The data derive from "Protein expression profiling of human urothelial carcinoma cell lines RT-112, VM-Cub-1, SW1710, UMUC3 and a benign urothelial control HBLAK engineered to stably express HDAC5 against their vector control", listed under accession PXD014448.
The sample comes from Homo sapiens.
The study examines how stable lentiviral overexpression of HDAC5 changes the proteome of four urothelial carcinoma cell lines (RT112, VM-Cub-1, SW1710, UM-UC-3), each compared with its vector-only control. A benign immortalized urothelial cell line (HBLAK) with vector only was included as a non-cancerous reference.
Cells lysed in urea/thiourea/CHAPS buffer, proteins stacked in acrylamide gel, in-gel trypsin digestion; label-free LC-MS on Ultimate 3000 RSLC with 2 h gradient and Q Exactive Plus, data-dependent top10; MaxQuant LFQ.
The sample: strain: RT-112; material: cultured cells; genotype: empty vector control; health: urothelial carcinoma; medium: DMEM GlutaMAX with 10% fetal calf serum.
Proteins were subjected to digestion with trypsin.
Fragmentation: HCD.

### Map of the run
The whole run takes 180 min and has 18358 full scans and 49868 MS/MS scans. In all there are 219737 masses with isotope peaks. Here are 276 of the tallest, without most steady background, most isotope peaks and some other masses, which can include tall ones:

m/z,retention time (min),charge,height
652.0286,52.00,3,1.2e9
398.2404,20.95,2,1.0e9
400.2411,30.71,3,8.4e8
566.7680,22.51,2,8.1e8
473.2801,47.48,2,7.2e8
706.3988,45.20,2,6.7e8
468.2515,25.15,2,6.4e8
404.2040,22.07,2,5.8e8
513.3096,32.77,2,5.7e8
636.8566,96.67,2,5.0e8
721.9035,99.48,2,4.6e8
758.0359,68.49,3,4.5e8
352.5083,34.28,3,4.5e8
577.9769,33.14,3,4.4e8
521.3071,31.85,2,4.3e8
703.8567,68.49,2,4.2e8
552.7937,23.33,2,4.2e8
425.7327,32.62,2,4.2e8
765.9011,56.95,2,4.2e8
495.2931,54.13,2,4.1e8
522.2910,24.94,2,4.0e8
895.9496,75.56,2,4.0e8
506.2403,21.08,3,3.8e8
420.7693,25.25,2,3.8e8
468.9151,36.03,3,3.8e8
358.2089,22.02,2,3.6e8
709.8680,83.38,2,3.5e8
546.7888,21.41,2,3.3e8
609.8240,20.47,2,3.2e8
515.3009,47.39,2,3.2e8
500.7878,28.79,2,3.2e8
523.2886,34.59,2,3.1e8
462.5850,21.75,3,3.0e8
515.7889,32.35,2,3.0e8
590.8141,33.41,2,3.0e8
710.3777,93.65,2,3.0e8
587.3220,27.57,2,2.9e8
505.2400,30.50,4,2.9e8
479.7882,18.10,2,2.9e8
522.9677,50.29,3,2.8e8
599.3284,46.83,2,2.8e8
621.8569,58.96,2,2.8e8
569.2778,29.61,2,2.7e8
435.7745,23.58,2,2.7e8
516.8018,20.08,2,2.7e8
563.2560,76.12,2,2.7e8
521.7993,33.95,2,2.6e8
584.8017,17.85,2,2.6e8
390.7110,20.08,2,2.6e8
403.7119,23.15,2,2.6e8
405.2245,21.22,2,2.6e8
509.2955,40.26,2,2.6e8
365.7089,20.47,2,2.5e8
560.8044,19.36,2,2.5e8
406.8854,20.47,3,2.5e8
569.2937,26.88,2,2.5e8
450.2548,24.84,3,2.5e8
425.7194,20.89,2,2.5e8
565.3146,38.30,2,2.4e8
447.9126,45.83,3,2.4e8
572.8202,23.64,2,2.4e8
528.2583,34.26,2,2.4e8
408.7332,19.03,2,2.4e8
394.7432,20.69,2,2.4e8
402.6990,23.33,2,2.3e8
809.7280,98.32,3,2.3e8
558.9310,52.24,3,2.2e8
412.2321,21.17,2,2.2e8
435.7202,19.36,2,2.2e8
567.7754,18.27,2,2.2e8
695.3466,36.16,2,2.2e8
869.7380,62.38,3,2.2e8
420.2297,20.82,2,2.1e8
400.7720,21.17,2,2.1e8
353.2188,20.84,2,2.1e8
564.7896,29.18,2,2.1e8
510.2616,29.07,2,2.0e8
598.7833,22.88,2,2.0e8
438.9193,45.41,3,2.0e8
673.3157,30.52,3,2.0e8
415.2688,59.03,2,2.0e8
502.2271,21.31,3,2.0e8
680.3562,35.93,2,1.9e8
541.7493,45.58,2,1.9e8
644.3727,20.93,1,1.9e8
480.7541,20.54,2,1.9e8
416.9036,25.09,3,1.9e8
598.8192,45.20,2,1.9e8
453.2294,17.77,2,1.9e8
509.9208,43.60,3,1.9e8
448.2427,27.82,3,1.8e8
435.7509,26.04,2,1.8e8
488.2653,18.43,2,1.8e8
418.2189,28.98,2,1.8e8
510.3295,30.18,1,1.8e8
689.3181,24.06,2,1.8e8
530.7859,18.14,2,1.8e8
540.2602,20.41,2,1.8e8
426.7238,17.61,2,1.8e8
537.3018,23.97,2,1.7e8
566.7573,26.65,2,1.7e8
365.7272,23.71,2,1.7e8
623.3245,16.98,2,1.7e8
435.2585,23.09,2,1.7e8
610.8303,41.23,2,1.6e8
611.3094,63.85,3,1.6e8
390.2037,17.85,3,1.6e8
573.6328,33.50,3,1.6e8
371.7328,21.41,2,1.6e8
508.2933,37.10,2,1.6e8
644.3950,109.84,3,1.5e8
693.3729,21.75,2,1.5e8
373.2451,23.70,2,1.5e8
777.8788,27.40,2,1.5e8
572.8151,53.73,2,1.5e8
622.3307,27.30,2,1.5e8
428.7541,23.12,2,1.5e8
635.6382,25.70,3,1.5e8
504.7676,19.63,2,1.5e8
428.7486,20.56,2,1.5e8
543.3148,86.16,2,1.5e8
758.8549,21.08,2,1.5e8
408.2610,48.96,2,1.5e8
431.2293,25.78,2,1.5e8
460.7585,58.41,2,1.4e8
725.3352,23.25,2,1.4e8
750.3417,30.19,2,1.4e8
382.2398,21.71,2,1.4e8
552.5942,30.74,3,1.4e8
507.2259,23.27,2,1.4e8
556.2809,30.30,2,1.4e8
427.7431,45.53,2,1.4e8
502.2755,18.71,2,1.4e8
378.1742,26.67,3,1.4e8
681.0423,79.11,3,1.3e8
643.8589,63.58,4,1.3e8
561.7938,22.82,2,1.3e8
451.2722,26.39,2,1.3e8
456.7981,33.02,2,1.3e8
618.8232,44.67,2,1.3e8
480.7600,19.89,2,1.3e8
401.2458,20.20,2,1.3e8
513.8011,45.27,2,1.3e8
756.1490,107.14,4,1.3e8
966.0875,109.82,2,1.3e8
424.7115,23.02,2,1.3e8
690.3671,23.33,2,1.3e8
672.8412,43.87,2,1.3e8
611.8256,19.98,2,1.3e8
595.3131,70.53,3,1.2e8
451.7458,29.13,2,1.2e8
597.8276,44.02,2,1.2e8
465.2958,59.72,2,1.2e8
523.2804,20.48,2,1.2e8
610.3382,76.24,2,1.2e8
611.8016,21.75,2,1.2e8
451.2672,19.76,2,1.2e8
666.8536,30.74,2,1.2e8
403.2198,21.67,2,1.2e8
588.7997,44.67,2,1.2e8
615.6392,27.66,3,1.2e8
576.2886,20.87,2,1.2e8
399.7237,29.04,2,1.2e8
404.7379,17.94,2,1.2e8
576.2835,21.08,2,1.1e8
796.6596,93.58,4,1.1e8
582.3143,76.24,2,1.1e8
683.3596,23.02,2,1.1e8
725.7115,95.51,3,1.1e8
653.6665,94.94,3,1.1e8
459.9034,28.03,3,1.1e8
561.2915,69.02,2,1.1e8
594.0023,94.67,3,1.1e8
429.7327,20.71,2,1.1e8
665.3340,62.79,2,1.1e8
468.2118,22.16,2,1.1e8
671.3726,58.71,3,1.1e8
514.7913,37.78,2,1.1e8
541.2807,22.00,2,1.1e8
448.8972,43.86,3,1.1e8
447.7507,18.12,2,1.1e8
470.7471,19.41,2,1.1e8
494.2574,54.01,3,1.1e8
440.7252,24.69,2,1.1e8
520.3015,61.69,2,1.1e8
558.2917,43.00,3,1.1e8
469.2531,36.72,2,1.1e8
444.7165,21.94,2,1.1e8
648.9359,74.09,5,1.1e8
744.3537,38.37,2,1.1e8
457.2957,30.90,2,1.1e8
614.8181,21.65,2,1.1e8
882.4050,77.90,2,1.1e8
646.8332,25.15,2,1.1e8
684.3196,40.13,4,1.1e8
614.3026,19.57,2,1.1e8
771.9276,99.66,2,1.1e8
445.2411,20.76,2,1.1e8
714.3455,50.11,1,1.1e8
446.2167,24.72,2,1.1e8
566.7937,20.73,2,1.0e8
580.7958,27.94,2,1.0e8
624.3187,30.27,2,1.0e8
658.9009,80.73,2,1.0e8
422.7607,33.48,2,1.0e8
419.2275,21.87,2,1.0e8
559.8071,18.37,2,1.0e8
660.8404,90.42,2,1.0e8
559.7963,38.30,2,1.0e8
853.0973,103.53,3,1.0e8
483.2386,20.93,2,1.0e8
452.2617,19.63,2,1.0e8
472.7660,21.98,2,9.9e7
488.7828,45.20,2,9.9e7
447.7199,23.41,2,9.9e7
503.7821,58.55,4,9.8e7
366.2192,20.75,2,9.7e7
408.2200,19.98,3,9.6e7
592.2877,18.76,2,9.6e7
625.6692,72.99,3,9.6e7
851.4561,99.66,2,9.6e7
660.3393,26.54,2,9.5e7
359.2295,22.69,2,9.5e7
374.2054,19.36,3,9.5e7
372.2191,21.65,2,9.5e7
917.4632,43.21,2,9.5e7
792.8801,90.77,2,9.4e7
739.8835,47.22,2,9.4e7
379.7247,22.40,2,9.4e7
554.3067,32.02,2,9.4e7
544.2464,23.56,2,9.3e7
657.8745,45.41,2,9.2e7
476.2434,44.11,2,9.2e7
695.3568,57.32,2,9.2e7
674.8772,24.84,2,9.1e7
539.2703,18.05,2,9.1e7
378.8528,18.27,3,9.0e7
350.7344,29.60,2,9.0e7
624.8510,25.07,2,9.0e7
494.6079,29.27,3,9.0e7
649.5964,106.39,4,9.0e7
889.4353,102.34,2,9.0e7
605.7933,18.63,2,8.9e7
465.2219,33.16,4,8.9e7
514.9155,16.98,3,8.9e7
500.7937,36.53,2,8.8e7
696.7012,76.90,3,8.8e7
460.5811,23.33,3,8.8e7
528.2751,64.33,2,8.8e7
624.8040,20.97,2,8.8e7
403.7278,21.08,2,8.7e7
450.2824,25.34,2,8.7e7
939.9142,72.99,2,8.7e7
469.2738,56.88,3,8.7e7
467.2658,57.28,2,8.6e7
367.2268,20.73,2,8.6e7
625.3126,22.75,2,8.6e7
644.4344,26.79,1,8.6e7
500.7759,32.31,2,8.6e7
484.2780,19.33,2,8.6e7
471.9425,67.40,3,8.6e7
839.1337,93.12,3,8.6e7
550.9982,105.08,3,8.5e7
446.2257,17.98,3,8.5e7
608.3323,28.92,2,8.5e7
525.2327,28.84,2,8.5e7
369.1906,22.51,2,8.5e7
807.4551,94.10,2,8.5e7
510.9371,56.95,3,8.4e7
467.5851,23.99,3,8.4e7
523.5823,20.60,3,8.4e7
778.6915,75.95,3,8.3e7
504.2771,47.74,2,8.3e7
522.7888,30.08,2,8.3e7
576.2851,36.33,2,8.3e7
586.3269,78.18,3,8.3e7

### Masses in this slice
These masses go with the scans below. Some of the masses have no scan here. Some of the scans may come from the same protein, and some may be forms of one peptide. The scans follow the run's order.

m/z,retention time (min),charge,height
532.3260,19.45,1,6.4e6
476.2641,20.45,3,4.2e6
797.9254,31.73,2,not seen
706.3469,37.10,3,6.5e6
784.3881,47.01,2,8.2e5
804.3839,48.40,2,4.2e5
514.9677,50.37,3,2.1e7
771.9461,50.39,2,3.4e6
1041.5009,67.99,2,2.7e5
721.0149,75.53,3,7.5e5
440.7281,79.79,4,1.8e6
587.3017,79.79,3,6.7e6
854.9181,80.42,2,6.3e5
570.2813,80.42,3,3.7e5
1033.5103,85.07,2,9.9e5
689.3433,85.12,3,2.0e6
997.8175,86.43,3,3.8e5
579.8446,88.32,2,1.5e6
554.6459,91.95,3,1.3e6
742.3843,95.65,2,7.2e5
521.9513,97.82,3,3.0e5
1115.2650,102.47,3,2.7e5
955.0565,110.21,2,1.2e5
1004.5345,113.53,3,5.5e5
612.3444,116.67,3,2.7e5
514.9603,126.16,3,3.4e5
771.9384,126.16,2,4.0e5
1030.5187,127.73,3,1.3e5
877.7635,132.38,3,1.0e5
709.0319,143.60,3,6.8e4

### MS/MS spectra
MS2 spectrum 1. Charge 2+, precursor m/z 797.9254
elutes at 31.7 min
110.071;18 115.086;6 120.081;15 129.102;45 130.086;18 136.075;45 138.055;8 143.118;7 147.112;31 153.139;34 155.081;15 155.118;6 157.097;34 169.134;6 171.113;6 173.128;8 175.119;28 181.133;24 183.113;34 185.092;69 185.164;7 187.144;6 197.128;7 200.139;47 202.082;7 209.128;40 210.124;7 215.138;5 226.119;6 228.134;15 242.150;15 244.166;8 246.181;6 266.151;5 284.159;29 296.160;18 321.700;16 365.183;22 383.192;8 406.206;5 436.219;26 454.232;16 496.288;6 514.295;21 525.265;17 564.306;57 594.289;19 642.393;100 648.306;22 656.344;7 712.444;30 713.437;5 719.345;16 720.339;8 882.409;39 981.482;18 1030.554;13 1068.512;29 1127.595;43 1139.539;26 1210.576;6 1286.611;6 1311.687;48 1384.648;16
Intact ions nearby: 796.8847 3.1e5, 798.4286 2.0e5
Peaks accounted for: y1 +K 147.112 | y2 +V 246.181 | y10 1030.554 | y11 +P 1127.595 | y11(2+) 564.306 | y13 +PS 1311.687 | y13(2+) 656.344 | b2 +SP 185.092 | b3 +V 284.159 | y1-18 129.102 | y1-17 130.086 | b3-18 266.151 | a2 157.097
Ranked matches:
- SPVPSPGSSSPQLQVK - probable
Protein: MICAL-like protein 1 (MICALL1, Q8N3F8)

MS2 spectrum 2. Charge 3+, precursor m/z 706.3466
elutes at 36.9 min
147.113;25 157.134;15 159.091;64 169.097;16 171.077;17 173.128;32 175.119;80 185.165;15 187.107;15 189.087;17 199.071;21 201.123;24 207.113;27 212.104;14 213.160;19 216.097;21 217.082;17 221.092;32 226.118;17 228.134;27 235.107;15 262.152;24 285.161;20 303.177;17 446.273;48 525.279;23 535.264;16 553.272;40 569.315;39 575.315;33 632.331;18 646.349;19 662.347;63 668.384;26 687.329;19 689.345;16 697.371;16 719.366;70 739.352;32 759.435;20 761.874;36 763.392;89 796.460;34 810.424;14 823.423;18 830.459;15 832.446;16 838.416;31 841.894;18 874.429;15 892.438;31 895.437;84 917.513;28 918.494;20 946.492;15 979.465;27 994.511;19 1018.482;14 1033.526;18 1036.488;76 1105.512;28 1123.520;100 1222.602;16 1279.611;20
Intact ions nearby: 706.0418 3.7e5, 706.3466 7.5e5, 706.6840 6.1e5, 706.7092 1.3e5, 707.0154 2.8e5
Peaks accounted for: y1 +R 175.119 | y2 +S 262.152 | y4 +AL 446.273 | y5 +E 575.315 | y6 +S 662.347 | y7 +T 763.392 | y8 +E 892.438 | y9 +S 979.465 | y10 +G 1036.488 | y11 +S 1123.520 | y12 +V 1222.602 | y13 +G 1279.611 | b6 553.272 | b7 +W 739.352 | b8 +V 838.416 | b9 +G 895.437 | b10 +V 994.511 | y8-18 874.429 | y10-18 1018.482 | y11-18 1105.512 | b6-18 535.264 | a6 525.279 | a8 810.424 | internal-VS-18 169.097 | internal-TS-18 171.077 | internal-LS-28 173.128 | internal-VS 187.107 | internal-TS 189.087 | internal-SE-18 199.071 | internal-LS 201.123 | internal-SE 217.082 | imm W 159.091
Ranked matches:
- GTHTGVWVGVSGSETSEALSR - secure
Protein: Fatty acid synthase (FASN, P49327)
Probable co-eluting peptide: RQGVQVQVSTSNISSLEGAR, 3+, precursor 706.04. Ions: y3 303.177 | b5 569.315 | b6 668.384 | y7 719.366 | y8 832.446 | y9 946.492 | y10 1033.526

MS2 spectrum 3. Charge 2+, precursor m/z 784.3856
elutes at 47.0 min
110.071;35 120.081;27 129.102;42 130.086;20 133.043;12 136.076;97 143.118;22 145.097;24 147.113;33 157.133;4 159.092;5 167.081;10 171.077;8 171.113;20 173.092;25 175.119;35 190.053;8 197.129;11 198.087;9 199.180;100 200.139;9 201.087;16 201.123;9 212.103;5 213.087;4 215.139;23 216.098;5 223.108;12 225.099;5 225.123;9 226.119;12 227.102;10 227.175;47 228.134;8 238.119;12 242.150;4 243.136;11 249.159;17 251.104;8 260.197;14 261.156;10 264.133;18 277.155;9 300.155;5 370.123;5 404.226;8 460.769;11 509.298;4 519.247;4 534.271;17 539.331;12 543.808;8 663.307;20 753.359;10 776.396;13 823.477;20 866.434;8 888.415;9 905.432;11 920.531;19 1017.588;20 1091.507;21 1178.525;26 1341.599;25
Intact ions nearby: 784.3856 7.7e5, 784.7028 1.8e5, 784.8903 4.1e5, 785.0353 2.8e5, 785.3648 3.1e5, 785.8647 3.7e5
Peaks accounted for: y1 +K 147.113 | y2 +L 260.197 | y4 +C(+57.02)N 534.271 | y5 +E 663.307 | y6 +L 776.396 | y7 +E 905.432 | y9 +GE 1091.507 | y10 +S 1178.525 | y11 +Y 1341.599 | b2 +II 227.175 | y1-18 129.102 | y1-17 130.086 | y7-17 888.415 | a2 199.180 | internal-NL-28 200.139 | internal-EL-28 215.139 | internal-YS-28 223.108 | internal-EL-18 225.123 | internal-NL 228.134 | internal-EL 243.136 | internal-IY-28 249.159 | internal-YS 251.104 | internal-IY 277.155 | imm C(cam) 133.043 | imm Y 136.076
Ranked matches:
- IIYSGEELEC(+57.02)NLK - secure
Protein: Fibronectin type III domain-containing protein 3B (FNDC3B, Q53EP0)

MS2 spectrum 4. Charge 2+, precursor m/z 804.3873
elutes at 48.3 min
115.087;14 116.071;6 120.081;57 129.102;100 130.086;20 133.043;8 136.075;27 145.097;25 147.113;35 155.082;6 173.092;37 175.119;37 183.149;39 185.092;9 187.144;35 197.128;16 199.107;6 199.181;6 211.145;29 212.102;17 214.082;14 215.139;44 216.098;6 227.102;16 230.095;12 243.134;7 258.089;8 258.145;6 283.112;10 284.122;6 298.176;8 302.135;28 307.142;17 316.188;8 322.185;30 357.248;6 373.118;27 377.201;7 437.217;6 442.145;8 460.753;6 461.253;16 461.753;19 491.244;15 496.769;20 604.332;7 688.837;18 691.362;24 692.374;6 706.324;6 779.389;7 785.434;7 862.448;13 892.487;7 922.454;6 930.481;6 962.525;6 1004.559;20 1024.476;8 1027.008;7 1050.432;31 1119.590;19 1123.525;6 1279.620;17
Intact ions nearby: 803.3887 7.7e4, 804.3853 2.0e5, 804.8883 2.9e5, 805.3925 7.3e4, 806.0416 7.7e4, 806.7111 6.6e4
Peaks accounted for: y1 +K 147.113 | y3 +TE 377.201 | y4 +N 491.244 | y5 +L 604.332 | y6 +S 691.362 | y9 +SLL 1004.559 | y10 +D 1119.590 | y11 +C(+57.02) 1279.620 | y12(2+) +P 688.837 | y1-18 129.102 | y1-17 130.086 | y2-18 258.145 | b3-18 214.082 | imm C(cam) 133.043
Ranked matches:
- GSSPC(+57.02)DSLLSLNTEK - secure
Protein: Tetratricopeptide repeat protein 13 (TTC13, Q8NBP0)

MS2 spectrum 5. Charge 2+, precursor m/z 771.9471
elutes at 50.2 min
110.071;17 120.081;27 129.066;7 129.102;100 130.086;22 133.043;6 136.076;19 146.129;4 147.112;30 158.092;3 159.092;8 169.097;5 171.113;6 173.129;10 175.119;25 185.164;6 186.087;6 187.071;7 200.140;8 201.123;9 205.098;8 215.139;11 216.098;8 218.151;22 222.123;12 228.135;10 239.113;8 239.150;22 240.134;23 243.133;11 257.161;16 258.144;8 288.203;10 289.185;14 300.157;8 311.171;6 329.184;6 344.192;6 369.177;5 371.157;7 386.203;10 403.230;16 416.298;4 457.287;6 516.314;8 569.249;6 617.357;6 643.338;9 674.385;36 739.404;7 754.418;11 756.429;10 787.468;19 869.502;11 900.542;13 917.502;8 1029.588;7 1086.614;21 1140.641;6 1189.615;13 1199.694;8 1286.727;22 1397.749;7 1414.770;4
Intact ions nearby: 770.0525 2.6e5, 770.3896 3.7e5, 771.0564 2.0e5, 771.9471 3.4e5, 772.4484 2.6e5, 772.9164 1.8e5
Peaks accounted for: y1 +K 147.112 | y2 +A 218.151 | y3 +A 289.185 | y4 +N 403.230 | y5 +L 516.314 | y6 +T 617.357 | y7 +G 674.385 | y8 +I 787.468 | y9 +L 900.542 | y10 +E 1029.588 | y11 +G 1086.614 | y12 +L 1199.694 | y13 +S 1286.727 | y14 +Q 1414.770 | b2 +KQ 257.161 | b3 +S 344.192 | b6 +LGE 643.338 | b7 +L 756.429 | b8 +I 869.502 | b11 +GTL 1140.641 | y1-18 129.102 | y1-17 130.086 | y2-18 200.140 | y2-17 201.123 | y4-17 386.203 | y7-17(2+) 329.184 | y14-17 1397.749 | b2-18 239.150 | b2-17 240.134 | b7-17 739.404 | internal-NA-28 158.092 | internal-LG 171.113 | internal-NA 186.087 | internal-GE 187.071 | internal-TL 215.139 | internal-QS 216.098 | internal-LN 228.135 | internal-EL 243.133 | internal-SLG 258.144 | internal-LGE 300.157
Ranked matches:
- KQSLGELIGTLNAAK - secure
Protein: Triosephosphate isomerase (TPI1, P60174)

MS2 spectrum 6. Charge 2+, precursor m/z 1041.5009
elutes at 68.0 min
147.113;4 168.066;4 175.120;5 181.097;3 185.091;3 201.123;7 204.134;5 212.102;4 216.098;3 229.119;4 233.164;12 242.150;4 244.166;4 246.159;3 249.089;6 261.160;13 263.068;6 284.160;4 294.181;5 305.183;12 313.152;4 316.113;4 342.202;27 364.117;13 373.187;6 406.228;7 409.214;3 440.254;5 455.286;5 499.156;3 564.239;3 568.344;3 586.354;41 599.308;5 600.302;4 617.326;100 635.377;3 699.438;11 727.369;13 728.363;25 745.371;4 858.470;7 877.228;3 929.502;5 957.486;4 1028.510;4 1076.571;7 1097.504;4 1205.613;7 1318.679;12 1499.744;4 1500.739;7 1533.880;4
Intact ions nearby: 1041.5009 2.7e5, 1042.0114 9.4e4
Peaks accounted for: y1 +K 147.113 | y2 +G 204.134 | y3 +T 305.183 | y4 +T 406.228 | y6 +PN 617.326 | y7 +Q 745.371 | y8 +I 858.470 | y9 +A 929.502 | y10 +F 1076.571 | y11 +E 1205.613 | y12 +L 1318.679 | b2 +VT 201.123 | b5 +TM(+15.99)D 564.239 | y6-18 599.308 | y6-17 600.302 | y7-18 727.369 | y7-17 728.363 | b3-18 284.160 | internal-PN 212.102 | internal-NT 216.098 | internal-IQ 242.150 | internal-TM(+15.99) 249.089 | internal-M(+15.99)D 263.068 | internal-PNT 313.152 | internal-DAE 316.113 | internal-TM(+15.99)D 364.117
Ranked matches:
- VTTM(+15.99)DAELEFAIQPNTTGK - probable
Protein: Ezrin (EZR, P15311) (or a close relative)

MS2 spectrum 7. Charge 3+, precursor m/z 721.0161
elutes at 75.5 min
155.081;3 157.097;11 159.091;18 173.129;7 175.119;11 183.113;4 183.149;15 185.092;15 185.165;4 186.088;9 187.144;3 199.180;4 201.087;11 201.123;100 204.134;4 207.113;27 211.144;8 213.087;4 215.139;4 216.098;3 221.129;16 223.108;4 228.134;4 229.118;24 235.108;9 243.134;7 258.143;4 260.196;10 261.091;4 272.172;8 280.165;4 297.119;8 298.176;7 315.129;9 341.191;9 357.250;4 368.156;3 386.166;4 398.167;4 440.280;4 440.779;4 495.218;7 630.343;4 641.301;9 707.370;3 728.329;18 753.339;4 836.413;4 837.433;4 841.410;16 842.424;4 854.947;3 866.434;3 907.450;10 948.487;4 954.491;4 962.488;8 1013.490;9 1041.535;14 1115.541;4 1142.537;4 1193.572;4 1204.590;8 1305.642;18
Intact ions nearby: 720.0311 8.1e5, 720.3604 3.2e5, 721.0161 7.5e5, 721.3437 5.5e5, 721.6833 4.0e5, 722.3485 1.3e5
Peaks accounted for: y2 +GK 204.134 | y3 +H 341.191 | y6 +GNE 641.301 | y7 +S 728.329 | y8 +I 841.410 | y9 +I 954.491 | y10 +S 1041.535 | y11 +Y 1204.590 | y12 +T 1305.642 | b2 +DI 229.118 | a2 201.123 | internal-ISG 258.143 | internal-EAN-18 297.119 | internal-EAN 315.129 | internal-EANA 386.166
Ranked matches:
- DIEANAEITYSIISGNEHGK - secure
Protein: Protocadherin Fat 1 (FAT1, Q14517)

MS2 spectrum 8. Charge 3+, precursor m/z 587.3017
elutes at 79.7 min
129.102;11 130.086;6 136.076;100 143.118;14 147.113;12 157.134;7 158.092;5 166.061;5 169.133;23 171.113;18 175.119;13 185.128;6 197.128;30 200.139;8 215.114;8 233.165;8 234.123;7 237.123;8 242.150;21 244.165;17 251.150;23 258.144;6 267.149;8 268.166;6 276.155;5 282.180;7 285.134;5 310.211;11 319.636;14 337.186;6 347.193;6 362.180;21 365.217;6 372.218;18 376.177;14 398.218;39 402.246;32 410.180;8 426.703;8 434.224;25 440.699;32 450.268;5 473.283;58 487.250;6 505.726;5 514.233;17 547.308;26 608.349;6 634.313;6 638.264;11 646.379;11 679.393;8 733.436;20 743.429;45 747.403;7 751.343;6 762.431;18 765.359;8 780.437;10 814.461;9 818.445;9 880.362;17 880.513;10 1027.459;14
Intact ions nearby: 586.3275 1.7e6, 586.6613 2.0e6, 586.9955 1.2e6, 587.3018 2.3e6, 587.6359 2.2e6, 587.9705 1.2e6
Peaks accounted for: y1 +R 175.119 | y4 +GIG 402.246 | y5 +A 473.283 | y7 +FL 733.436 | b5 638.264 | b5(2+) 319.636 | b6 +L 751.343 | b6(2+) 376.177 | b7(2+) +E 440.699 | b8 +F 1027.459 | b8(2+) 514.233 | y1-17 158.092 | y2-17 215.114 | internal-LAG 242.150
Ranked matches:
- DHRDNLEFFLAGIGR - secure
Protein: Fatty acid synthase (FASN, P49327)
Probable co-eluting peptide: IHFPLATYAPVISAEK, 3+, precursor 586.33. Ions: y1 147.113 | b2 251.150 | y2 276.155 | y3 347.193 | b3 398.218 | y4 434.224 | y5 547.308 | y6 646.379 | b6 679.393 | y7 743.429 | b7 780.437 | y8 814.461

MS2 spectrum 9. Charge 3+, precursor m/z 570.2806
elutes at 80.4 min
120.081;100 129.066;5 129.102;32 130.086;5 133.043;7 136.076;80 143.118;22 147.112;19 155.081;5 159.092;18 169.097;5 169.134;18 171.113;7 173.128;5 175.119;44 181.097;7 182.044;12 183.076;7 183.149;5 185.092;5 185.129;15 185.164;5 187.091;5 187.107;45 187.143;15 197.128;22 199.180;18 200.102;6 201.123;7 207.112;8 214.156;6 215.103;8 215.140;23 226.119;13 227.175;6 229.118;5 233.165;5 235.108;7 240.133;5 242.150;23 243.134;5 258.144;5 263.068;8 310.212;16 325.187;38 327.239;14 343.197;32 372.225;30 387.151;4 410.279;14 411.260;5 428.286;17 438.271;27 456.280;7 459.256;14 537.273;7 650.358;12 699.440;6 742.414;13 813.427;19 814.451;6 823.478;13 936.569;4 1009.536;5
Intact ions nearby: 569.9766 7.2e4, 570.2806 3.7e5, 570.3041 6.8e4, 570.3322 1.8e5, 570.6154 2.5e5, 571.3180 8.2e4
Peaks accounted for: y1 +K 147.112 | y3 +PQ 372.225 | y4 +S 459.256 | b2 +DV 215.103 | y1-18 129.102 | y1-17 130.086 | y2-17 258.144 | y9-17(2+) 537.273 | a2 187.107 | imm F 120.081
Ranked matches:
- DVSSTEEFLELSPQK - probable
Protein: Gigaxonin (GAN, Q9H2C0)

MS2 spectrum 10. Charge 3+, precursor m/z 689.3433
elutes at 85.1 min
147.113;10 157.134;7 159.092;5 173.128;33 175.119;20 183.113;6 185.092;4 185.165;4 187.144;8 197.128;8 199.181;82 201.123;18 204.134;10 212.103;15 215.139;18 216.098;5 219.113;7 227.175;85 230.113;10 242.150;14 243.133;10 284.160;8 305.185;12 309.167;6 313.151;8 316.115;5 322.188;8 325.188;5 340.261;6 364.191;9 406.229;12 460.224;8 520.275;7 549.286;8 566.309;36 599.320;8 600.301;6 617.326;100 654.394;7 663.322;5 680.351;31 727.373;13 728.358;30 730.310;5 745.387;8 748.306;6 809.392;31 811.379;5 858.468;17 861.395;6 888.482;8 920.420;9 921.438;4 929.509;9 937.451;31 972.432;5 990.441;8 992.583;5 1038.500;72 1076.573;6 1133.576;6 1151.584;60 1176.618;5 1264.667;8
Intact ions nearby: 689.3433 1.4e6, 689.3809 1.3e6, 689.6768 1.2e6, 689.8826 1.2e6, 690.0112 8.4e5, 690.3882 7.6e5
Compared with scan 6, the neutral mass is about 15.98 Da lighter. The peaks in common include that scan's y2, y3, y4, y6, y7, y8, y9 and y10.
Peaks accounted for: y1 +K 147.113 | y2 +G 204.134 | y3 +T 305.185 | y4 +T 406.229 | y5 +N 520.275 | y6 +P 617.326 | y6(2+) 309.167 | y7 +Q 745.387 | y8 +I 858.468 | y9 +A 929.509 | y10 +F 1076.573 | b2 +VT 201.123 | b7 748.306 | b8 +L 861.395 | b9 +E 990.441 | y6-18 599.320 | y6-17 600.301 | y7-18 727.373 | y7-17 728.358 | y7-18(2+) 364.191 | b2-18 183.113 | b3-18 284.160 | b7-18 730.310 | b9-18 972.432 | a2 173.128 | internal-PNT 313.151 | internal-DAE 316.115
Ranked matches:
- VTTMDAELEFAIQPNTTGK - secure
Protein: Ezrin (EZR, P15311) (or a close relative)

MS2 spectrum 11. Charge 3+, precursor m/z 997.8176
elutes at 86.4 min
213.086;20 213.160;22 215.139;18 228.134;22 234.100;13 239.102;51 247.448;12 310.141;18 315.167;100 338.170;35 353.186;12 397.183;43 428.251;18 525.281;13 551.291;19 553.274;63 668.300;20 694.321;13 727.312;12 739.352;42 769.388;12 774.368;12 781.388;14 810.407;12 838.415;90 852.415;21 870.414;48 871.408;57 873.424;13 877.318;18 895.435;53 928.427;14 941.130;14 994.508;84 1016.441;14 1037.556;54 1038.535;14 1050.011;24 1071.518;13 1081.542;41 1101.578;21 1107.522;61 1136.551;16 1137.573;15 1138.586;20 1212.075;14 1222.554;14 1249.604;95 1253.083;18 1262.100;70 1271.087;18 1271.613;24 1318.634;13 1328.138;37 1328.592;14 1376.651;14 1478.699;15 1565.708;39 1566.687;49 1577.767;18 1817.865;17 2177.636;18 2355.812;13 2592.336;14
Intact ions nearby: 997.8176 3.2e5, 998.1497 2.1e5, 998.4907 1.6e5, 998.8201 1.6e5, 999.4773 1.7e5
Relative to scan 2, this peptide measures about 874.41 Da heavier. Recurring here: that scan's b6, b7, b8, b9 and b10. Shifted by that mass: scan 2's y2 to 1136.551 (y10 here).
Peaks accounted for: y2 +GY 239.102 | y3 +V 338.170 | y10 1136.551 | b4 397.183 | b6 +GV 553.274 | b7 +W 739.352 | b8 +V 838.415 | b9 +G 895.435 | b10 +V 994.508 | b11 +S 1081.542 | b19(2+) 928.427 | b21(2+) +SR 1050.011 | b22(2+) +D 1107.522 | b25(2+) +PET 1271.087 | y15-18(2+) 810.407 | b24-17(2+) 1212.075 | b25-18(2+) 1262.100 | b26-18(2+) 1318.634 | internal-DP 213.086 | internal-LV 213.160 | internal-TL 215.139
Ranked matches:
- GTHTGVWVGVSGSETSEALSRDPETLVGY - secure
Protein: Fatty acid synthase (FASN, P49327)

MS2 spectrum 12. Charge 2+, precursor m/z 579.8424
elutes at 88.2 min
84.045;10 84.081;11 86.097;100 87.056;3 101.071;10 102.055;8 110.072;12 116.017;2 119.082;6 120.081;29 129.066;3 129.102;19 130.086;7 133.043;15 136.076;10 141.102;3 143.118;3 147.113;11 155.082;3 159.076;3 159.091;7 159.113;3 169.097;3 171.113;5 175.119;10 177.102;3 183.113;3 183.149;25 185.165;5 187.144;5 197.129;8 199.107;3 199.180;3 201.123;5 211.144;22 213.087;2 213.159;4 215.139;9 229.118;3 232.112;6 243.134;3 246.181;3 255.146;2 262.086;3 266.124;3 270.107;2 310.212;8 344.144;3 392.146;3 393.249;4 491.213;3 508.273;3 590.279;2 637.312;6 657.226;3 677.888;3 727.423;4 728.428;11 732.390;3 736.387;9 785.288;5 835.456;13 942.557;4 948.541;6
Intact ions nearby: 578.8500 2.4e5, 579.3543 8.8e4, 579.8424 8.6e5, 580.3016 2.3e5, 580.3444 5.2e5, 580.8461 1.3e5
Peaks accounted for: y1 +K 147.113 | y2 +V 246.181 | y3 +F 393.249 | y4 +D 508.273 | y6 +VE 736.387 | y7 +V 835.456 | y8 +L 948.541 | b2 +LP 211.144 | y1-18 129.102 | y1-17 130.086 | a2 183.149 | internal-LV-28 185.165 | internal-VE-28 201.123 | internal-LV 213.159 | internal-VE 229.118 | internal-PLV 310.212 | internal-VED 344.144 | internal-EDF 392.146 | internal-VEDF 491.213 | imm E-18 84.045 | imm K-17 84.081 | imm L/I 86.097 | imm E 102.055 | imm F 120.081
Ranked matches:
- LPLVVEDFVK - secure
Protein: Glutamine amidotransferase-like class 1 domain-containing protein 1 (GATD1, Q8NB37)

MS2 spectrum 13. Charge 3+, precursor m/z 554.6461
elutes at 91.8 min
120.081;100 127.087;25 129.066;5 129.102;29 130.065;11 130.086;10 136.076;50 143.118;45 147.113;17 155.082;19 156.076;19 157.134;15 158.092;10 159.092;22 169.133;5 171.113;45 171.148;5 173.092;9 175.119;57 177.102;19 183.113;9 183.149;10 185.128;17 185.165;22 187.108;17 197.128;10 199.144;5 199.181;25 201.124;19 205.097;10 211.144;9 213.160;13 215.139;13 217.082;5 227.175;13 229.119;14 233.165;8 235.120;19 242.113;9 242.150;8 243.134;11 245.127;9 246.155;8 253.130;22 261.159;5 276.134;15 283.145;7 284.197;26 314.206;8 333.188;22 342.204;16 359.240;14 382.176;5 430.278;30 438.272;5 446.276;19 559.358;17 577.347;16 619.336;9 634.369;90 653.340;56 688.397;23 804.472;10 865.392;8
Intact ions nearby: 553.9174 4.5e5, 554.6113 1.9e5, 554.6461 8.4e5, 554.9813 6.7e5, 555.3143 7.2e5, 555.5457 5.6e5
Peaks accounted for: y1 +R 175.119 | y2 +A 246.155 | y3 +I 359.240 | y4 +A 430.278 | y5 +F 577.347 | y6 +G 634.369 | y8 +GI 804.472 | b2 +VA 171.113 | b3 +L 284.197 | y1-17 158.092 | a2 143.118 | internal-GFA 276.134 | internal-LVT 314.206 | imm F 120.081
Ranked matches:
- VALVTASTDGIGFAIAR - secure
Protein: Dehydrogenase/reductase SDR family member 4 (DHRS4, Q9BTZ2) (or a close relative)
Probable co-eluting peptide: GAGTDEGC(+57.02)LIEILASR, 3+, precursor 554.61. Ions: b2 129.066 | y3 333.188 | y4 446.276 | y5 559.358 | y6 688.397

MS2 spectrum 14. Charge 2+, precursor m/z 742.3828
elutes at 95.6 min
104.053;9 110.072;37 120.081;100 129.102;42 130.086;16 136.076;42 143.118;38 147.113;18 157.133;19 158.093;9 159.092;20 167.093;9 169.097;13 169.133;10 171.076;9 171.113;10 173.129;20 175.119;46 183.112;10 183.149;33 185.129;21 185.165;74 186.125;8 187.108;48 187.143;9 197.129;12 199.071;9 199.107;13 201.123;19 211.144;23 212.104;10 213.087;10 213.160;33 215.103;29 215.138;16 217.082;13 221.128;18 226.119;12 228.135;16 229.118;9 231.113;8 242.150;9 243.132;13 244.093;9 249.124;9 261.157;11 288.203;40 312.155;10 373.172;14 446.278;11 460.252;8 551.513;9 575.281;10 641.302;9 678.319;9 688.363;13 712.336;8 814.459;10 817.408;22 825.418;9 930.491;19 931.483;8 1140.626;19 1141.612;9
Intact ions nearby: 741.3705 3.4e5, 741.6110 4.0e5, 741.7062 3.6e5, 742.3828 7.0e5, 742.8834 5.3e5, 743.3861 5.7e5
Peaks accounted for: y1 +R 175.119 | y2 +I 288.203 | y4 +GD 460.252 | y5 +D 575.281 | y6 +I 688.363 | y7 +E 817.408 | y8 +L 930.491 | y10 +PL 1140.626 | b2 +DV 215.103 | y1-17 158.093 | a2 187.108
Ranked matches:
- DVEPLLEIDGDIR - probable
Protein: Kinase D-interacting substrate of 220 kDa (KIDINS220, Q9ULH0)

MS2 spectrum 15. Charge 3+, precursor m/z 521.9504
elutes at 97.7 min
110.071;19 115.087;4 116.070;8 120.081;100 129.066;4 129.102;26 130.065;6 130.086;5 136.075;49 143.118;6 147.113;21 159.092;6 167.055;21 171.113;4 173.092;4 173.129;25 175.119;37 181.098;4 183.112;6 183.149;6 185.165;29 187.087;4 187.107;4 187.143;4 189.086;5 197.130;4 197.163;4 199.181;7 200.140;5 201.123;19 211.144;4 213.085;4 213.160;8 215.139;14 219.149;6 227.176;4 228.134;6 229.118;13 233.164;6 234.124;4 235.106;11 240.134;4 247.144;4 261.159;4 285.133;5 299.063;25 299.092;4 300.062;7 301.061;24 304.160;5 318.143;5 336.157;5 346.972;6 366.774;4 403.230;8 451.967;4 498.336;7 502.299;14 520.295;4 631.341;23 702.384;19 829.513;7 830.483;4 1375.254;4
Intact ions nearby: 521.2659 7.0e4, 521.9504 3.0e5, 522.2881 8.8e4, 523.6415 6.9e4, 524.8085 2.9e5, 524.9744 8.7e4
Peaks accounted for: y1 +R 175.119 | y2 +E 304.160 | y3 +V 403.230 | y4 +V 502.299 | y5 +E 631.341 | y6 +A 702.384 | b2 +ST 189.086 | b3 +F 336.157 | b3-18 318.143 | imm F 120.081
Ranked matches:
- STFVLSNLAEVVER - secure
Protein: F-box only protein 22 (FBXO22, Q8NEZ5)

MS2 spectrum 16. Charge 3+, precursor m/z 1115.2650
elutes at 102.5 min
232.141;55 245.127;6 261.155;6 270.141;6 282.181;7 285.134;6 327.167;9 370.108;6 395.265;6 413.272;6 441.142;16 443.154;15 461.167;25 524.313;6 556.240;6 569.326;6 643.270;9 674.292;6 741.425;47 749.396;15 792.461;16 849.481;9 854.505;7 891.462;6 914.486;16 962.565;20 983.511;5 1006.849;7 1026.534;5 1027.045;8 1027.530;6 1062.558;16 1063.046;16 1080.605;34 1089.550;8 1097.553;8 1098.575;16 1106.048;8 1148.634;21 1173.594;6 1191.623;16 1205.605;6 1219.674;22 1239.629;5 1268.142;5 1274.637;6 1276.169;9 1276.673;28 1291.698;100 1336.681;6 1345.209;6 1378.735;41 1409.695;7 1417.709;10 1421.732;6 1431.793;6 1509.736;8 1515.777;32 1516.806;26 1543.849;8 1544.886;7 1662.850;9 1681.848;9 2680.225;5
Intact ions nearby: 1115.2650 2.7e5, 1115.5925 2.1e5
Peaks accounted for: y2 +GR 232.141 | y7 741.425 | y8 +I 854.505 | y10 +PE 1080.605 | y12 +PN 1291.698 | y13 +S 1378.735 | y14 +H 1515.777 | y15 +F 1662.850 | y19(2+) 1062.558 | y23(2+) 1276.169 | b4 413.272 | b7 +LEH 792.461 | b8 +G 849.481 | b9 +L 962.565 | b10 +W 1148.634 | b11 +A 1219.674 | b14 +PNL 1543.849 | b16(2+) +HF 914.486 | b18(2+) +HS 1026.534 | y14-18(2+) 749.396 | y16-18(2+) 891.462 | y20-17(2+) 1089.550 | b4-18 395.265 | internal-IPA 282.181 | internal-HF 285.134 | b18(2+)+i 1027.045 | y23(2+)+i 1276.673
Ranked matches:
- VLLSLEHGLWAPNLHFHSPNPEIPALLDGR picked at isotope +1 - uncertain
- VLLSLEHGLWAPN(+0.98)LHFHSPNPEIPALLDGR - outside chance
Protein: Fatty acid synthase (FASN, P49327)

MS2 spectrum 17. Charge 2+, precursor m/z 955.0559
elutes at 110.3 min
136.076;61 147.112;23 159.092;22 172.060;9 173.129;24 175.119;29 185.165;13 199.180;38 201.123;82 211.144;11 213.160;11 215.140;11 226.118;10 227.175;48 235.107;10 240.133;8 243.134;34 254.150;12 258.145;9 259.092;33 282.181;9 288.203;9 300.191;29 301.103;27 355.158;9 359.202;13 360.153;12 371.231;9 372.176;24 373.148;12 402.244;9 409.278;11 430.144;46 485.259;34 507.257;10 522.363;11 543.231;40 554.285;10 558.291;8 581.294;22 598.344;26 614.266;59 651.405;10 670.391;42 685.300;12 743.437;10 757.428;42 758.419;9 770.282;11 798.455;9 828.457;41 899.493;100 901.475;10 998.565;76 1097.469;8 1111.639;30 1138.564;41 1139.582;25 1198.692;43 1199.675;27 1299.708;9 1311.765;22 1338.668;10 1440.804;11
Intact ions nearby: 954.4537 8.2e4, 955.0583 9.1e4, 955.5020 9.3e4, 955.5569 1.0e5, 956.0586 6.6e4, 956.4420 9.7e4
Peaks accounted for: y1 +R 175.119 | y3 +SP 359.202 | y6 +PTL 670.391 | y7 +S 757.428 | y8 +A 828.457 | y9 +A 899.493 | y10 +V 998.565 | y11 +L 1111.639 | y12 +S 1198.692 | y13 +L 1311.765 | y14 +E 1440.804 | b2 +II 227.175 | b5 +IEE 598.344 | b7 +LS 798.455 | a2 199.180 | internal-SLV-18 282.181 | internal-SLV 300.191 | internal-SLVA 371.231 | internal-IEE 372.176 | internal-IIEE 485.259
Ranked matches:
- IIIEELSLVAASPTLSPR - secure
Protein: Serine/threonine-protein kinase N2 (PKN2, Q16513)

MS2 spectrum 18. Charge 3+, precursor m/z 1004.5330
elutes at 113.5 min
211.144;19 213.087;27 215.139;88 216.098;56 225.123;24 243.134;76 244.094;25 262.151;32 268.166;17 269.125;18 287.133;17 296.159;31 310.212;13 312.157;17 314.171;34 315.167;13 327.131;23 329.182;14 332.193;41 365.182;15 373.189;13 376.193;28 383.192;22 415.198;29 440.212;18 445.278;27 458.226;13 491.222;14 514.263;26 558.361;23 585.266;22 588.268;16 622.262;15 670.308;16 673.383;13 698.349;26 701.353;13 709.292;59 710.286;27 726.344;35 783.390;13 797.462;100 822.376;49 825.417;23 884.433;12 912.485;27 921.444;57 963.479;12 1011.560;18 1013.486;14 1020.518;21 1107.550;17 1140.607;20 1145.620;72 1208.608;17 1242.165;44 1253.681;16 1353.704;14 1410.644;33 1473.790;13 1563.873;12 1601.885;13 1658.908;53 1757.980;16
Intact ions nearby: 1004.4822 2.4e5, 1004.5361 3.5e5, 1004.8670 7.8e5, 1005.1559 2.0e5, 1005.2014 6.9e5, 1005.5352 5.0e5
Peaks accounted for: y3 +NAK 332.193 | y4 +I 445.278 | y5 +I 558.361 | y6 +D 673.383 | y10 1145.620 | y15 1601.885 | y16 +G 1658.908 | y17 +V 1757.980 | y24(2+) 1242.165 | b2 +EL 243.134 | b3 +A 314.171 | y3-17 315.167 | b2-18 225.123 | b3-18 296.159 | b4-18 383.192 | a2 215.139 | internal-GAS 216.098 | internal-ASQ-18 269.125 | internal-ASQ 287.133 | internal-GASL 329.182 | internal-PEFVD 588.268 | internal-PEFVDI 701.353
Ranked matches:
- ELASQPD(-18.01)VDGFLVGGASLKPEFVDIINAK - outside chance
- ELASQPDVD(-18.01)GFLVGGASLKPEFVDIINAK - outside chance
Protein: Triosephosphate isomerase (TPI1, P60174), if the peptide is right

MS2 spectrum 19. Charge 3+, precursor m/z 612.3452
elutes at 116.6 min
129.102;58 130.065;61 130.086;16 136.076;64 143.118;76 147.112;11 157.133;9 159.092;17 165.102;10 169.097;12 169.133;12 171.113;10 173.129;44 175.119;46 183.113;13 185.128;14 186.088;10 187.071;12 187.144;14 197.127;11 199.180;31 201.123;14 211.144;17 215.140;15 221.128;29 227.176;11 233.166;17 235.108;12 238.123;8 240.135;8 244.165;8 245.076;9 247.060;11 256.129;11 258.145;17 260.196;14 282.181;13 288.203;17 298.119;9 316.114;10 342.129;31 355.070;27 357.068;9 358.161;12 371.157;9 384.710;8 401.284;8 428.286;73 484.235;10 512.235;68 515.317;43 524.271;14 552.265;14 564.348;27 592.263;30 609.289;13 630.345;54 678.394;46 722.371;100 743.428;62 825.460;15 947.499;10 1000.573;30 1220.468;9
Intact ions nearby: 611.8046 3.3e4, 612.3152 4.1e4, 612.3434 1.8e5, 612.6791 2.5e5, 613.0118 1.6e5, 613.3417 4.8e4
Peaks accounted for: y1 +K 147.112 | y2 +L 260.196 | y4 +PA 428.286 | y5 +S 515.317 | y6 +D 630.345 | y7 +L 743.428 | y10 +SGL 1000.573 | b1 +(+57.02)-L 171.113 | b4 +PED 512.235 | b5 +P 609.289 | b6 +L 722.371 | y1-18 129.102 | y1-17 130.086 | a1 143.118 | internal-LSG-18 240.135 | internal-SPA 256.129 | internal-LSG 258.145 | internal-PAL 282.181 | internal-PED 342.129 | internal-DSPA 371.157 | internal-PEDPL 552.265
Ranked matches:
- (+57.02)-LPEDPLLSGLLDSPALK - favoured
Protein: Fatty acid synthase (FASN, P49327), if the peptide is right

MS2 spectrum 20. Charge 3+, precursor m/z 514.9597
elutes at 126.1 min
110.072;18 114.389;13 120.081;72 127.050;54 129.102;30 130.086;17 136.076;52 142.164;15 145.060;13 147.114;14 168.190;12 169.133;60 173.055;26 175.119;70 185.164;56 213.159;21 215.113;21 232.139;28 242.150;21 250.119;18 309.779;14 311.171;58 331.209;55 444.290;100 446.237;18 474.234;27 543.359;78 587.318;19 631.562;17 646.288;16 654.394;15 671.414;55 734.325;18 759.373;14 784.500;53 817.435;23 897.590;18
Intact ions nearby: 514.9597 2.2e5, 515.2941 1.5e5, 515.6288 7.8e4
Peaks accounted for: y1 +R 175.119 | y2 +G 232.139 | y3 +V 331.209 | y4 +L 444.290 | y5 +V 543.359 | y6 +Q 671.414 | y7 +L 784.500 | y8 +I 897.590 | b2 +GD 173.055 | b6 646.288 | b7 +I 759.373 | y2-17 215.113 | y6-17 654.394 | a2 145.060 | internal-VL-28 185.164 | internal-VL 213.159 | internal-LQ 242.150 | internal-PVN 311.171 | internal-PVNY 474.234 | internal-PVNYI 587.318 | imm Y 136.076
Ranked matches:
- GDPVNYILQVLVGR - secure
Protein: Fibronectin type III domain-containing protein 3B (FNDC3B, Q53EP0)

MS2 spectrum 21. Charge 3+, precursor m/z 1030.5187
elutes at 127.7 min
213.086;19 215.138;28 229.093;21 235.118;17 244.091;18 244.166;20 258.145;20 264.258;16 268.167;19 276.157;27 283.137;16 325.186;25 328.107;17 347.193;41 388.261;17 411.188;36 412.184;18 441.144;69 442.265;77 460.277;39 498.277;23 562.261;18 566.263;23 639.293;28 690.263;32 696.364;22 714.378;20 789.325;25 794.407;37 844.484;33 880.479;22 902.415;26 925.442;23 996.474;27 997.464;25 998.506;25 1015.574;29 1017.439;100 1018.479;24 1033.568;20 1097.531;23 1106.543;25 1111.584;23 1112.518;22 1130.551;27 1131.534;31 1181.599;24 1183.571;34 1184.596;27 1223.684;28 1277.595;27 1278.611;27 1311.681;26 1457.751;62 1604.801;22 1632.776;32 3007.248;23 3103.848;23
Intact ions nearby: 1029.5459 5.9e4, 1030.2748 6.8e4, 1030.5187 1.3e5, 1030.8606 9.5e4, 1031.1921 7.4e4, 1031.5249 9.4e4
Peaks accounted for: y2 +EK 276.157 | y3 +A 347.193 | y4 +L 460.277 | y8 880.479 | y11 +MVL 1223.684 | b6 690.263 | b7 +V 789.325 | b8 +L 902.415 | b9 +D 1017.439 | b11 +LF 1277.595 | b14 +LNQ 1632.776 | y2-18 258.145 | y4-18 442.265 | b10-18 1112.518 | b16-17(2+) 925.442 | b21-18(2+) 1183.571
Ranked matches:
- M(+15.99)AS(-18.01)C(+57.02)LEVLDLFLNQPHMVLSSFVLAEK - outside chance
- M(+15.99)ASC(+57.02)LE(-18.01)VLDLFLNQPHMVLSSFVLAEK - outside chance
Protein: Fatty acid synthase (FASN, P49327), if the peptide is right

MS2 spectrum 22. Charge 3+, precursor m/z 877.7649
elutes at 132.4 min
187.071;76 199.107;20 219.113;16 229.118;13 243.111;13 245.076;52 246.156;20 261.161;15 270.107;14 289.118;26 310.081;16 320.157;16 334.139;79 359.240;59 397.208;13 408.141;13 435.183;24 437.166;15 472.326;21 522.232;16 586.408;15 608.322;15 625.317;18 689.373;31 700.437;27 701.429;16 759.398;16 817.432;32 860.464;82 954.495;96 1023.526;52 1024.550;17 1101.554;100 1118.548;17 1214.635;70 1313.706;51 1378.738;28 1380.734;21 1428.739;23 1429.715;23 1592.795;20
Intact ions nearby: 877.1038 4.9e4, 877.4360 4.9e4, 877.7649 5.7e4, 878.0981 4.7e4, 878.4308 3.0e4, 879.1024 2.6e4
Peaks accounted for: y5 689.373 | y6 +Q 817.432 | y7 +H 954.495 | y8 +F 1101.554 | y9 +L 1214.635 | y10 +V 1313.706 | y11 +D 1428.739 | b2 +DA 187.071 | b3 +F 334.139 | internal-AF 219.113 | internal-DI 229.118 | internal-IF 261.161 | internal-SAYD 437.166
Ranked matches:
- DAFATDIFSAYDVLFHQWLQSR picked at isotope +1 - probable
Protein: Maestro heat-like repeat-containing protein family member 1 (MROH1, Q8NDA8)

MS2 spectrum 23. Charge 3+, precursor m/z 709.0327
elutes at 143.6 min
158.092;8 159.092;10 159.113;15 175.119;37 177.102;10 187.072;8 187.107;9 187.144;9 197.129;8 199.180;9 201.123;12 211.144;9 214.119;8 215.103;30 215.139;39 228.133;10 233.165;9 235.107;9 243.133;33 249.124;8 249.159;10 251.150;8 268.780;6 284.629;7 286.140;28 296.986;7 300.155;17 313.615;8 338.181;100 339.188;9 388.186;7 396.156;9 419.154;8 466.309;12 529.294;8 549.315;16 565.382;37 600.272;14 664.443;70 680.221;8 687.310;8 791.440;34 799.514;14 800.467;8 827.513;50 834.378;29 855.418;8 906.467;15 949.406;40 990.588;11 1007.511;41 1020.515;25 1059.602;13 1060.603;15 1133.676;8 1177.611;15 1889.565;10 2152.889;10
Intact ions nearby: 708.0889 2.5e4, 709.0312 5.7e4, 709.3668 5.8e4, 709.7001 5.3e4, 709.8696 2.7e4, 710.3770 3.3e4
Peaks accounted for: y1 +R 175.119 | y2 +Y 338.181 | y4 +FD 600.272 | y5 +S 687.310 | y6 +F 834.378 | y7 +D 949.406 | b4 466.309 | b5 +V 565.382 | b7 +VY 827.513 | y1-17 158.092 | b9-18 1059.602 | a7 799.514 | internal-SV-28 159.113 | internal-SV 187.107 | internal-PL 211.144 | internal-FS 235.107 | b9-18+i 1060.603
Ranked matches:
- RPLVVVYYSVDFSFDYR - secure
Protein: Protein disulfide-isomerase A4 (PDIA4, P13667)
Probable co-eluting peptide: VDALNDEINFLR, 2+, precursor 709.87. Ions: b2 215.103 | b3 286.140 | y4 549.315 | y6 791.440 | y7 906.467 | y8 1020.515

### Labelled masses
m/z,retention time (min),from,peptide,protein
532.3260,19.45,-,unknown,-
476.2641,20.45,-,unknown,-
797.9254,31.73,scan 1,SPVPSPGSSSPQLQVK,MICALL1
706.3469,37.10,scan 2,GTHTGVWVGVSGSETSEALSR,FASN
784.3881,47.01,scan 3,IIYSGEELEC(+57.02)NLK,FNDC3B
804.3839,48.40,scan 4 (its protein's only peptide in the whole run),GSSPC(+57.02)DSLLSLNTEK,TTC13 (rests on one peptide)
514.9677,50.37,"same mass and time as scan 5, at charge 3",KQSLGELIGTLNAAK,TPI1
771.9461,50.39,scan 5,KQSLGELIGTLNAAK,TPI1
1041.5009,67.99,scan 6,VTTM(+15.99)DAELEFAIQPNTTGK,EZR (or a close relative)
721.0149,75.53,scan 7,DIEANAEITYSIISGNEHGK,FAT1
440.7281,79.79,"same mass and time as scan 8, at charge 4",DHRDNLEFFLAGIGR,FASN
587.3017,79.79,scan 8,DHRDNLEFFLAGIGR,FASN
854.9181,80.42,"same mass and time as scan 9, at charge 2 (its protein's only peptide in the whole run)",DVSSTEEFLELSPQK,GAN (rests on one peptide)
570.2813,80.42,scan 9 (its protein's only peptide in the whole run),DVSSTEEFLELSPQK,GAN (rests on one peptide)
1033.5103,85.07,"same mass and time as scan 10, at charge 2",VTTMDAELEFAIQPNTTGK,EZR (or a close relative)
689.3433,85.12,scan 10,VTTMDAELEFAIQPNTTGK,EZR (or a close relative)
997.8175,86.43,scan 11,GTHTGVWVGVSGSETSEALSRDPETLVGY,FASN
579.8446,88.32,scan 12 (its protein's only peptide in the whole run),LPLVVEDFVK,GATD1 (rests on one peptide)
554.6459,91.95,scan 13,VALVTASTDGIGFAIAR,DHRS4 (or a close relative)
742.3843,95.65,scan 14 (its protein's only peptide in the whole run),DVEPLLEIDGDIR,KIDINS220 (rests on one peptide)
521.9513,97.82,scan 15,STFVLSNLAEVVER,FBXO22
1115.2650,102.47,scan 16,VLLSLEHGLWAPNLHFHSPNPEIPALLDGR picked at isotope +1 (uncertain),FASN
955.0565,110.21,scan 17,IIIEELSLVAASPTLSPR,PKN2
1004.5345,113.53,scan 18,ELASQPD(-18.01)VDGFLVGGASLKPEFVDIINAK (only a guess),"TPI1, if the peptide is right"
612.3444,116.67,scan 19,(+57.02)-LPEDPLLSGLLDSPALK (uncertain),"FASN, if the peptide is right"
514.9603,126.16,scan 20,GDPVNYILQVLVGR,FNDC3B
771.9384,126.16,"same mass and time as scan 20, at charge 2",GDPVNYILQVLVGR,FNDC3B
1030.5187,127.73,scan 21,M(+15.99)AS(-18.01)C(+57.02)LEVLDLFLNQPHMVLSSFVLAEK (only a guess),"FASN, if the peptide is right"
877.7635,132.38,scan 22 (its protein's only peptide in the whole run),DAFATDIFSAYDVLFHQWLQSR picked at isotope +1,MROH1 (rests on one peptide)
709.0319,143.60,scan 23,RPLVVVYYSVDFSFDYR,PDIA4

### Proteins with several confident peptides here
- Scans 2, 8, 11 and 16: 4 peptides of Fatty acid synthase (FASN, P49327). These scans cover residues 102-130, 344-373 and 788-802 of its 2511 residues. Scans 19 and 21 may belong here too.
- Scans 3 and 20: 2 peptides of Fibronectin type III domain-containing protein 3B (FNDC3B, Q53EP0). These scans cover residues 331-343 and 1082-1095 of its 1204 residues.